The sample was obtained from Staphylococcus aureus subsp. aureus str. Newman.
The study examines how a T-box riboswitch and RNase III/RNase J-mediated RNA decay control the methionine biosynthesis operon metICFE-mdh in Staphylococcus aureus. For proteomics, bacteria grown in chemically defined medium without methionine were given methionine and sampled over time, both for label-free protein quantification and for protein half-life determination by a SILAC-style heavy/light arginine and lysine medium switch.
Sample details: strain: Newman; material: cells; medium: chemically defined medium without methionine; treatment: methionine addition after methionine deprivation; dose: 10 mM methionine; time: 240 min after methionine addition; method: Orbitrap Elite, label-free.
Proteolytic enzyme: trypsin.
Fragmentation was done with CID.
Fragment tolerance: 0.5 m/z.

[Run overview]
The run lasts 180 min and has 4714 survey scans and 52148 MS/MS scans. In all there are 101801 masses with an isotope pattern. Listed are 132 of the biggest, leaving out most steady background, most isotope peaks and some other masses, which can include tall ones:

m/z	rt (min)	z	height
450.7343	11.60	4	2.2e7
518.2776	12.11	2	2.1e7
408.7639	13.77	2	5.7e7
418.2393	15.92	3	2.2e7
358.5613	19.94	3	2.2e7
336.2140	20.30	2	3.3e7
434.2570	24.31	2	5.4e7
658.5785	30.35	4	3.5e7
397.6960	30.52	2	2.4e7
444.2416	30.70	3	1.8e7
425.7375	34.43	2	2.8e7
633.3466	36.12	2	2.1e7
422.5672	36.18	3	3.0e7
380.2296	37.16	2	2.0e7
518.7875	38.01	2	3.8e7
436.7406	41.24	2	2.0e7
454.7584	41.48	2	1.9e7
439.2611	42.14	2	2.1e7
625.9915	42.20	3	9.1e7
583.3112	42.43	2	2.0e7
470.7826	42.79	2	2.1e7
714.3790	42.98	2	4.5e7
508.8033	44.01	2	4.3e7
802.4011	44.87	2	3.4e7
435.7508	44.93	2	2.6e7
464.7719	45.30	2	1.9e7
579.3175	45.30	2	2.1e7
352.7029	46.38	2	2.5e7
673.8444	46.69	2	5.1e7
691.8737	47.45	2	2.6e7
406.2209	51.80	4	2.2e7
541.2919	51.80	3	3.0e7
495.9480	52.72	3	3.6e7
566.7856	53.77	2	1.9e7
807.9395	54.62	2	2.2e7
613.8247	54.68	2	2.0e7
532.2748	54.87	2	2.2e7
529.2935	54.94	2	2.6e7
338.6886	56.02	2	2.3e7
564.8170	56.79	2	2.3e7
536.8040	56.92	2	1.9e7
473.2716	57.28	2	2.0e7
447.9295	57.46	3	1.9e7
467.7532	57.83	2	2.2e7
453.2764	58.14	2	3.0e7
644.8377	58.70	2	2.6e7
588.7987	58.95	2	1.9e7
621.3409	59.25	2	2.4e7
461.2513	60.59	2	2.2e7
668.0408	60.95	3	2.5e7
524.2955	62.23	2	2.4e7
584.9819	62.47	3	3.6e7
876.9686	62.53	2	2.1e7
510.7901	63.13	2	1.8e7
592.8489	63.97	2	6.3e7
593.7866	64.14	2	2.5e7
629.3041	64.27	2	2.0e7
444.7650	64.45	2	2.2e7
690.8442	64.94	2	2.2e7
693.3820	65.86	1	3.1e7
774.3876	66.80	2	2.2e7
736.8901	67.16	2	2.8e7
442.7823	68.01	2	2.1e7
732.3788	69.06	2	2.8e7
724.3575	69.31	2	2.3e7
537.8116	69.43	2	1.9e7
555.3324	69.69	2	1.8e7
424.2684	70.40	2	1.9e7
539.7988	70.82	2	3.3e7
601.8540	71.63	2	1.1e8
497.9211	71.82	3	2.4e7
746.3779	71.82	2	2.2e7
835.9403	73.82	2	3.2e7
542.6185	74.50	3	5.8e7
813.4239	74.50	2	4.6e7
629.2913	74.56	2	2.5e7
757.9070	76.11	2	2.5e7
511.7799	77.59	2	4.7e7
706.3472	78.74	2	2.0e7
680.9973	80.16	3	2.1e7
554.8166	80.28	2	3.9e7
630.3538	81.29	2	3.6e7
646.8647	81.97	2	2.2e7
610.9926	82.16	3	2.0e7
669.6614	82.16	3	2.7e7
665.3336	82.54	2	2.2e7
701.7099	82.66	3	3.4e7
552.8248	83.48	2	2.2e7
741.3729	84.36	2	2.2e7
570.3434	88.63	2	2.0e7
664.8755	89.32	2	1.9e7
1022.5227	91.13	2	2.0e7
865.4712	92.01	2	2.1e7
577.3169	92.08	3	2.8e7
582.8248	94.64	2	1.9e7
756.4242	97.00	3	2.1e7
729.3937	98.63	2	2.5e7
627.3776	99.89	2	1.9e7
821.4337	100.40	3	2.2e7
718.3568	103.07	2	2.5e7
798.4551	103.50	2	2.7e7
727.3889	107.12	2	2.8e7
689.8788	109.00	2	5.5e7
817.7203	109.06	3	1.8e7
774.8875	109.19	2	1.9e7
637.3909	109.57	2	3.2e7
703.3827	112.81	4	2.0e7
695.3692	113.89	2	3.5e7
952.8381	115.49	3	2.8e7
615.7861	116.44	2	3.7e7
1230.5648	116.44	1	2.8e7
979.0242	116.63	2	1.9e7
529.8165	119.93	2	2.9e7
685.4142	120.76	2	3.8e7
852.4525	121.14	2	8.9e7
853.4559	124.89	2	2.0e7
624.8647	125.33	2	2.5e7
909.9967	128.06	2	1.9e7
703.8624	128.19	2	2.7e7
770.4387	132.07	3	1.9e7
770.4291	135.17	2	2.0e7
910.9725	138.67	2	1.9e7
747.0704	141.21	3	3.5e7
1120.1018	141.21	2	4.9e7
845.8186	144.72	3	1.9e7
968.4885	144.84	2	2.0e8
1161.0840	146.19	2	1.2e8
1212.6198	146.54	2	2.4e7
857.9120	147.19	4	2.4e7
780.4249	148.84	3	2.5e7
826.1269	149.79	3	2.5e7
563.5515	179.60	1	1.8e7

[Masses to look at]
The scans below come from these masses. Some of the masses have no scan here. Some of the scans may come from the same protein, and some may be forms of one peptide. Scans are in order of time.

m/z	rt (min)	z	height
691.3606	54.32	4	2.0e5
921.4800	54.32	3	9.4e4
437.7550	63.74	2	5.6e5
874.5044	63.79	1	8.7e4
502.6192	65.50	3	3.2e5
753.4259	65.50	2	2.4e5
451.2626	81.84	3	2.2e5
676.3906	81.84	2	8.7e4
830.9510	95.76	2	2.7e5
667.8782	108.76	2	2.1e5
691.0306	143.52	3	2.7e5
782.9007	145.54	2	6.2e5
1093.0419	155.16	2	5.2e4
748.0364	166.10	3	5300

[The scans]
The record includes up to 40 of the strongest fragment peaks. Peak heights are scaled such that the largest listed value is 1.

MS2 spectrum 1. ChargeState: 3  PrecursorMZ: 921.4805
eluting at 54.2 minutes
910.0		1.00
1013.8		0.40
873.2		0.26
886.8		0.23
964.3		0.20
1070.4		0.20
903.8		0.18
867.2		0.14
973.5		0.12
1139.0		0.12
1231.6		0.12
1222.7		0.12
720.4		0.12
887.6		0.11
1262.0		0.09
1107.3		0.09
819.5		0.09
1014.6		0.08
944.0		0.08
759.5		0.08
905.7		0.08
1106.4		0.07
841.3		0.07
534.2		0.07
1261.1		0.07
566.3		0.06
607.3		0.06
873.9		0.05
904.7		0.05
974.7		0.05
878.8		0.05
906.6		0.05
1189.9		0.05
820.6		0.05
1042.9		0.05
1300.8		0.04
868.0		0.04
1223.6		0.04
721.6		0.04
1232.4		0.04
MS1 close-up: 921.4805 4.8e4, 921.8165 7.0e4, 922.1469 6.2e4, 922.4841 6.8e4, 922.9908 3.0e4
Possible identities:
  QLGSTHIVVGRPITQSDNPVESYHK 90%
Protein: Orotidine 5'-phosphate decarboxylase (pyrF, A6QGA5)
Labelled peaks:
- 534.2: y4+
- 607.3: b6-NH3+
- 720.4: b7-NH3+
- 819.5: b8-NH3+
- 820.6: b8-NH3+ isotope
- 886.8: b17-H2O++
- 964.3: y17++
- 973.5: y8+
- 974.7: y8+ isotope
- 1013.8: y18++
- 1070.4: y19++ or y9-H2O+
- 1139.0: y20++
- 1231.6: b23-H2O++ or b23-NH3++
- 1261.1: y23++

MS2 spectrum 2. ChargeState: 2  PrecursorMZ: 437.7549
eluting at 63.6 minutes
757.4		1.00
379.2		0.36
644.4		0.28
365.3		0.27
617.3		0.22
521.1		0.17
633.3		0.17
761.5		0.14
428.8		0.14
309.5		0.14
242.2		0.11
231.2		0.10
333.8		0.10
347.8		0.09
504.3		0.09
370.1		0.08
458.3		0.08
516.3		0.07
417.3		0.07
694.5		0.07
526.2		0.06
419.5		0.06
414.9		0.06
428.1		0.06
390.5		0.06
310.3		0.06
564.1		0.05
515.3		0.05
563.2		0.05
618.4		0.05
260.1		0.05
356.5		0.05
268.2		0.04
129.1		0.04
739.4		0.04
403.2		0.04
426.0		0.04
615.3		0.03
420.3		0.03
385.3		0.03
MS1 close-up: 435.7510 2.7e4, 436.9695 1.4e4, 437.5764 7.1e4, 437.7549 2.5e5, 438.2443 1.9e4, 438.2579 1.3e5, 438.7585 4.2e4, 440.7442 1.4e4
Possible identities:
  IKESWLV 99%
Protein: Orotidine 5'-phosphate decarboxylase (pyrF, A6QGA5)
Labelled peaks:
- 231.2: y2+
- 242.2: b2+
- 379.2: b6++
- 417.3: y3+
- 428.8: prec-H2O++
- 458.3: b4+
- 504.3: y4+
- 615.3: y5-H2O+
- 633.3: y5+
- 644.4: b5+
- 739.4: b6-H2O+
- 757.4: b6+
- 761.5: y6+

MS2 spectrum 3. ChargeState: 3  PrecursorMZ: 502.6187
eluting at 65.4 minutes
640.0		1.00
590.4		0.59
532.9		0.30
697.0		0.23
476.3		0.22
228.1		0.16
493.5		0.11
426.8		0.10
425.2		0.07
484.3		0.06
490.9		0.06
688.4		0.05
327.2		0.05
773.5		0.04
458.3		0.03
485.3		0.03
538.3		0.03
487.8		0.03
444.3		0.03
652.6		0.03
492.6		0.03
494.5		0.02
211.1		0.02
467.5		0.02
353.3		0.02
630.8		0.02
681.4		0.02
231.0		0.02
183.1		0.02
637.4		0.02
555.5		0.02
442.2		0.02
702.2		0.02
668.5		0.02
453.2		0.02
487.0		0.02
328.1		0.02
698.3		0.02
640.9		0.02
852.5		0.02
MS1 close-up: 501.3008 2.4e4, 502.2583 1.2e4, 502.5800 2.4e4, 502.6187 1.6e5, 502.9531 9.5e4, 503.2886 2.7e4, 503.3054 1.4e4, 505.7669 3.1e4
Possible identities:
  LNVDLVNVHAAGGVK 99%
Protein: Orotidine 5'-phosphate decarboxylase (pyrF, A6QGA5)
Labelled peaks:
- 211.1: b2-NH3+
- 228.1: b2+
- 327.2: b3+
- 426.8: y9++
- 476.3: y10++
- 484.3: y6-H2O+
- 532.9: y11++
- 590.4: y12++
- 640.0: y13++
- 697.0: y14++
- 852.5: y9+

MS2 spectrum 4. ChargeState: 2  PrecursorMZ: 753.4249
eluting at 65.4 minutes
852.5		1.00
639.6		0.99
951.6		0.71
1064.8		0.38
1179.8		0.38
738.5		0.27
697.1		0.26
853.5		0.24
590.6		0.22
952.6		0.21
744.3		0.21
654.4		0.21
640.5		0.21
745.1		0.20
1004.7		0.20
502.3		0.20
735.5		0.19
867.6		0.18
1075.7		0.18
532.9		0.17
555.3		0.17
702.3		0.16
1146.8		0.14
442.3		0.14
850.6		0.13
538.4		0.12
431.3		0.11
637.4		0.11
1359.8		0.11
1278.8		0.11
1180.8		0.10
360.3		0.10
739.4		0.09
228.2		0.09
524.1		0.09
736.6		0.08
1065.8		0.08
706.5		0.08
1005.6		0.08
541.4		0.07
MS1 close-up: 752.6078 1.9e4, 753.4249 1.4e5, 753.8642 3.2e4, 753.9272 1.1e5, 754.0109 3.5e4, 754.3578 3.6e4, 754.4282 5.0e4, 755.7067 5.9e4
Same neutral mass as scan 3, at another charge and at about the same time. Recurring here: scan 3's b2+, y9+, y11++, y12++ and y14++.
Possible identities:
  LNVDLVNVHAAGGVK 99%
Protein: Orotidine 5'-phosphate decarboxylase (pyrF, A6QGA5)
Labelled peaks:
- 228.2: b2+
- 360.3: y4+
- 431.3: y5+
- 442.3: b4+
- 502.3: y6+
- 532.9: y11++
- 538.4: b5-NH3+
- 555.3: b5+
- 590.6: y12++
- 637.4: b6-NH3+
- 639.6: y7+
- 640.5: y7+ isotope
- 654.4: b6+
- 697.1: y14++
- 738.5: y8+
- 739.4: y8+ isotope
- 744.3: prec-H2O++
- 850.6: b8-NH3+
- 852.5: y9+
- 853.5: y9+ isotope
- 867.6: b8+
- 951.6: y10+
- 952.6: y10+ isotope
- 1004.7: b9+
- 1005.6: b9+ isotope
- 1064.8: y11+
- 1065.8: y11+ isotope
- 1075.7: b10+
- 1146.8: b11+
- 1179.8: y12+
- 1180.8: y12+ isotope
- 1278.8: y13+
- 1359.8: b14+

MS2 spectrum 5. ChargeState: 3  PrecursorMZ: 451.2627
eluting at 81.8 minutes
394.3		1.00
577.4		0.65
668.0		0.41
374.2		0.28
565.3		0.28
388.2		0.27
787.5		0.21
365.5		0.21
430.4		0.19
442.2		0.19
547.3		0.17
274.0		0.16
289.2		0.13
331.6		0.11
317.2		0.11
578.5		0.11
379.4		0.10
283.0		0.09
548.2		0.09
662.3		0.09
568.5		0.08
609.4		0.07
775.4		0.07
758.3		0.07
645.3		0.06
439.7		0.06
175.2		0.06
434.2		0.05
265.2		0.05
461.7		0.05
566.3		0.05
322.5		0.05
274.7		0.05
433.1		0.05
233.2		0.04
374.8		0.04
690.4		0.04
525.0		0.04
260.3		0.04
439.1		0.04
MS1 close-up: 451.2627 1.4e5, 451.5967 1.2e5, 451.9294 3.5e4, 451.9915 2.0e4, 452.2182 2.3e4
Possible identities:
  QGHLEPIFILGK 90%
Protein: UPF0354 protein NWMN_1636 (NWMN_1636, A6QHS6)
Labelled peaks:
- 283.0: b5++
- 289.2: y5++
- 317.2: y3+
- 331.6: b6++
- 379.4: b7-H2O++
- 388.2: b7++
- 394.3: y7++
- 430.4: y4+
- 461.7: b8++
- 547.3: b5-H2O+
- 565.3: b5+
- 566.3: b5+ isotope
- 577.4: y5+
- 578.5: y5+ isotope
- 645.3: b6-NH3+
- 662.3: b6+
- 690.4: y6+
- 775.4: b7+
- 787.5: y7+

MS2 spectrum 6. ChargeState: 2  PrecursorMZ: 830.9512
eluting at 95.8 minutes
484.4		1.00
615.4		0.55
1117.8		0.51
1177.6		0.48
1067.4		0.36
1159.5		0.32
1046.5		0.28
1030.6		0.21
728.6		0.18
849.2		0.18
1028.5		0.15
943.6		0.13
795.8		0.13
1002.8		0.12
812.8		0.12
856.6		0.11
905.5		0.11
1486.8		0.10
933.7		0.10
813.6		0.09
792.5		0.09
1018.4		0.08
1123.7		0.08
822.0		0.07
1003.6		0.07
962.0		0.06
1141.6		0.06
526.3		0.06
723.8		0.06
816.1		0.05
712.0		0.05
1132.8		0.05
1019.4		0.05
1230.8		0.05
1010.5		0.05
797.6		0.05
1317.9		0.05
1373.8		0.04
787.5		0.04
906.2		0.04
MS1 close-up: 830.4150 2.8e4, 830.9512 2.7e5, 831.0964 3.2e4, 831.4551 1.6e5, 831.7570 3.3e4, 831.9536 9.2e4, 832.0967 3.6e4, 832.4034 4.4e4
Possible identities:
  TLESISSSQIMPVIR 99%
Protein: UPF0354 protein NWMN_1636 (NWMN_1636, A6QHS6)
Labelled peaks:
- 484.4: y4+
- 526.3: b5-H2O+
- 615.4: y5+
- 723.8: y13++
- 728.6: y6+
- 787.5: b8-H2O+
- 822.0: prec-H2O++
- 856.6: y7+
- 905.5: a9+
- 933.7: b9+
- 943.6: y8+
- 1028.5: b10-H2O+
- 1030.6: y9+
- 1046.5: b10+
- 1117.8: y10+
- 1159.5: b11-H2O+
- 1177.6: b11+
- 1230.8: y11+
- 1317.9: y12+
- 1373.8: b13+
- 1486.8: b14+

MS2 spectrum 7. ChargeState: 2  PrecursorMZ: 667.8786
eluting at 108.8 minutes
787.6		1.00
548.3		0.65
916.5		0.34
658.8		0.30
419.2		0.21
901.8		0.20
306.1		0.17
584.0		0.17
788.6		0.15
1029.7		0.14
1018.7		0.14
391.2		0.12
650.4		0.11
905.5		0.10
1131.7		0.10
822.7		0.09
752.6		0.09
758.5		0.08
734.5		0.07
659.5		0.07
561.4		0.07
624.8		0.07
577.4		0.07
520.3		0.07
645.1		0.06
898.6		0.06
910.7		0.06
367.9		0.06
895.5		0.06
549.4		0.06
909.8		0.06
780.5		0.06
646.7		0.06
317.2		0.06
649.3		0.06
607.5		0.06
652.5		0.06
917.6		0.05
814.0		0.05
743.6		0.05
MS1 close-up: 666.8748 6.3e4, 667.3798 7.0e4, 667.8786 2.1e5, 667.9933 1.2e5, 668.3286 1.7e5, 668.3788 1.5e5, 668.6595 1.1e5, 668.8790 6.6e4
Compared with scan 5, this peptide measures about 17.02 Da lighter. Shared peaks include scan 5's y3+, y5+ and y7+. Shifted by that mass: that scan's b5+ to 548.3, b7+ to 758.5.
Possible identities:
  [-17.0265]-QGHLEPIFILGK 99%
Protein: UPF0354 protein NWMN_1636 (NWMN_1636, A6QHS6)
Labelled peaks:
- 306.1: b3+
- 317.2: y3+
- 391.2: a4+
- 419.2: b4+
- 520.3: a5+
- 548.3: b5+
- 549.4: b5+ isotope
- 577.4: y5+
- 584.0: y10++
- 658.8: prec-H2O++
- 758.5: b7+
- 787.6: y7+
- 788.6: y7+ isotope
- 898.6: y8-H2O+
- 905.5: b8+
- 916.5: y8+
- 917.6: y8+ isotope
- 1018.7: b9+
- 1029.7: y9+
- 1131.7: b10+

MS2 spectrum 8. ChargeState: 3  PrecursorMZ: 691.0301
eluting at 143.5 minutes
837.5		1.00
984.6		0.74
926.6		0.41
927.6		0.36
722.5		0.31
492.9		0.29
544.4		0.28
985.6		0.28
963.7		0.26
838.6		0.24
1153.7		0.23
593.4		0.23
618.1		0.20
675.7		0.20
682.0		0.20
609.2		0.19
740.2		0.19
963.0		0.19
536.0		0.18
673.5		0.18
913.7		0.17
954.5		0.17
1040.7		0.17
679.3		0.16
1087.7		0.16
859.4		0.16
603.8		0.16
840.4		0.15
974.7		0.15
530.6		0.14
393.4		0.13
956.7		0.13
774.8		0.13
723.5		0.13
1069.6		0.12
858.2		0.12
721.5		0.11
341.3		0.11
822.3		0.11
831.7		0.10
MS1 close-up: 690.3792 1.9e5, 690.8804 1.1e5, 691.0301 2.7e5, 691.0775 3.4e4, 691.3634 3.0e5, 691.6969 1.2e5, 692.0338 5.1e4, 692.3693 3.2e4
Possible identities:
  EKVNQFLDLFDESLFVK 99%
Protein: Orotidine 5'-phosphate decarboxylase (pyrF, A6QGA5)
Labelled peaks:
- 393.4: y3+
- 492.9: y8++
- 544.4: b9++
- 593.4: y5+
- 618.1: b10++
- 675.7: b11++
- 722.5: y6+
- 723.5: y6+ isotope
- 740.2: b12++
- 837.5: y7+
- 838.6: y7+ isotope
- 858.2: y14++
- 859.4: b7+
- 913.7: b15++
- 974.7: b8+
- 984.6: y8+
- 985.6: y8+ isotope
- 1069.6: b9-H2O+
- 1087.7: b9+

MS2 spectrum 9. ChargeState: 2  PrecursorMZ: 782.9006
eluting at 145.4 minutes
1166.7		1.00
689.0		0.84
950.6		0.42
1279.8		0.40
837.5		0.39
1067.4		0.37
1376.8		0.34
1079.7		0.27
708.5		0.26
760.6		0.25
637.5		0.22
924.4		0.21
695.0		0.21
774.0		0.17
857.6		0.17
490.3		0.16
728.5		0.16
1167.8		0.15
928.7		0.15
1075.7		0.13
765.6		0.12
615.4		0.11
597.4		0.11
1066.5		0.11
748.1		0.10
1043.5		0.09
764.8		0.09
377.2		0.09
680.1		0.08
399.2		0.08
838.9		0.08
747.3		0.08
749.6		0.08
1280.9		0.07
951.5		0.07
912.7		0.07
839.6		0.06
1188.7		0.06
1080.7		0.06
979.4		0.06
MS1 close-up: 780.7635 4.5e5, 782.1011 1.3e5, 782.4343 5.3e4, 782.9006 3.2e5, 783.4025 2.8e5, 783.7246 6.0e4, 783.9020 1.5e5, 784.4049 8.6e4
Possible identities:
  [+57.0215]-MPISELEAFLTEK 60%
  M[+57.0215]PISELEAFLTEK 25%
Same sequence; the site is what is uncertain.
Protein: Glycine--tRNA ligase (glyQS, A6QHA8)
Labelled peaks (top candidate):
- 377.2: y3+
- 399.2: b3+
- 490.3: y4+
- 597.4: b5-H2O+
- 615.4: b5+
- 637.5: y5+
- 680.1: y12-H2O++
- 689.0: y12++
- 708.5: y6+
- 728.5: b6+
- 774.0: prec-H2O++
- 837.5: y7+
- 839.6: b7-H2O+
- 857.6: b7+
- 928.7: b8+
- 950.6: y8+
- 951.5: y8+ isotope
- 1075.7: b9+
- 1079.7: y9+
- 1080.7: y9+ isotope
- 1166.7: y10+
- 1167.8: y10+ isotope
- 1188.7: b10+
- 1279.8: y11+
- 1280.9: y11+ isotope
- 1376.8: y12+

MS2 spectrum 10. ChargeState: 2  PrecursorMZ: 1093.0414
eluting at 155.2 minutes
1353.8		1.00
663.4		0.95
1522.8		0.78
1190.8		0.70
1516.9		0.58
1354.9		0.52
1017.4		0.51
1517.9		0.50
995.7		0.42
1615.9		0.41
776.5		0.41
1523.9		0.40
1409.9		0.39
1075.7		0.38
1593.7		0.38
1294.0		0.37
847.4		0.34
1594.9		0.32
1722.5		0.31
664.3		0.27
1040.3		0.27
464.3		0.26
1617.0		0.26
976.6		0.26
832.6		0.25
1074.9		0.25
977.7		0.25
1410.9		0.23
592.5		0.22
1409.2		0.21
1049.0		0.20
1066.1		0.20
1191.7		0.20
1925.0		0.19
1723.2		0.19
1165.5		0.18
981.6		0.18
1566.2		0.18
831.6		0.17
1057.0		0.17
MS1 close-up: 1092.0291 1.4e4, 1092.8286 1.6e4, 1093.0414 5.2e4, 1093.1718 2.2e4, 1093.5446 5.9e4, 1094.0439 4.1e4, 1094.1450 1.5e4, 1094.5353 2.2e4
Possible identities:
  IVDEIVYYVDEAIAQMADK 98%
Protein: UPF0354 protein NWMN_1636 (NWMN_1636, A6QHS6)
Labelled peaks:
- 464.3: y4+
- 592.5: y5+
- 663.4: y6+
- 664.3: y6+ isotope
- 776.5: y7+
- 832.6: b7+
- 847.4: y8+
- 976.6: y9+
- 995.7: b8+
- 1190.8: y11+
- 1353.8: y12+
- 1354.9: y12+ isotope
- 1409.9: b12+
- 1410.9: b12+ isotope
- 1516.9: y13+
- 1517.9: y13+ isotope
- 1522.8: b13+
- 1523.9: b13+ isotope
- 1615.9: y14+
- 1617.0: y14+ isotope

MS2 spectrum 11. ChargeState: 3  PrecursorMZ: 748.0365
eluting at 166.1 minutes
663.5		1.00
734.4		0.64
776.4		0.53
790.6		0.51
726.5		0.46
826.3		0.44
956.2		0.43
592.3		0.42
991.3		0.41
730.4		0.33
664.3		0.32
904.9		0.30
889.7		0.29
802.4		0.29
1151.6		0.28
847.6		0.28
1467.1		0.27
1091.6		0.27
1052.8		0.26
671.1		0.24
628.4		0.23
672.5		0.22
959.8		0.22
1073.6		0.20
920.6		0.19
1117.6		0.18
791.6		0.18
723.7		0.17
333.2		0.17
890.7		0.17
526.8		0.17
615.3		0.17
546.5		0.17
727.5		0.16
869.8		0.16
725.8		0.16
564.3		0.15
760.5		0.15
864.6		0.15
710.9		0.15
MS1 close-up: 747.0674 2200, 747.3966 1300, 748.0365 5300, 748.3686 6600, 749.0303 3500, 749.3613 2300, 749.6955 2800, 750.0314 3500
Possible identities:
  [+57.0215]-IVDEIVYYVDEAIAQMADK 40%
  IVD[+57.0215]EIVYYVDEAIAQMADK 10%
  IVDE[+57.0215]IVYYVDEAIAQMADK 10%
Same sequence; the site is what is uncertain.
Protein: UPF0354 protein NWMN_1636 (NWMN_1636, A6QHS6), if the peptide is right
Labelled peaks (top candidate):
- 333.2: y3+
- 546.5: y10++
- 592.3: y5+
- 663.5: y6+
- 664.3: y6+ isotope
- 726.5: b6+
- 727.5: b6+ isotope
- 776.4: y7+
- 790.6: b13++
- 826.3: b14++
- 847.6: y8+
- 889.7: b7+
- 890.7: b7+ isotope
- 920.6: y16-H2O++
- 991.3: b17++
- 1052.8: b8+
- 1073.6: y10-H2O+
- 1091.6: y10+
- 1151.6: b9+

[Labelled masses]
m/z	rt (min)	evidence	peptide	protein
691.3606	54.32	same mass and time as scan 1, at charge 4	QLGSTHIVVGRPITQSDNPVESYHK	pyrF
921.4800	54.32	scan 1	QLGSTHIVVGRPITQSDNPVESYHK	pyrF
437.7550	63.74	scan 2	IKESWLV	pyrF
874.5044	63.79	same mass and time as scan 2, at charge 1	IKESWLV	pyrF
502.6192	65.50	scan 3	LNVDLVNVHAAGGVK	pyrF
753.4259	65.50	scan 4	LNVDLVNVHAAGGVK	pyrF
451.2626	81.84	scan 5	QGHLEPIFILGK	NWMN_1636
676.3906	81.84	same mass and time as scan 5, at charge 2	QGHLEPIFILGK	NWMN_1636
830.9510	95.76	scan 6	TLESISSSQIMPVIR	NWMN_1636
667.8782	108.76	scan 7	[-17.0265]-QGHLEPIFILGK	NWMN_1636
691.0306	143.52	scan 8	EKVNQFLDLFDESLFVK	pyrF
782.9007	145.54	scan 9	[+57.0215]-MPISELEAFLTEK (site uncertain)	glyQS
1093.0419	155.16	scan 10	IVDEIVYYVDEAIAQMADK	NWMN_1636
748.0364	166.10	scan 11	[+57.0215]-IVDEIVYYVDEAIAQMADK (only a guess)	NWMN_1636, if the peptide is right

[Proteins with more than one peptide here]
- Scans 1, 2, 3, 4 and 8: 4 peptides of Orotidine 5'-phosphate decarboxylase (pyrF, A6QGA5). These scans cover residues 15-31, 78-92 and 199-230 of its 230 residues.
- Scans 5, 6, 7 and 10: 3 peptides of UPF0354 protein NWMN_1636 (NWMN_1636, A6QHS6). These scans cover residues 59-92 and 249-260 of its 285 residues. Scan 11 may belong here too.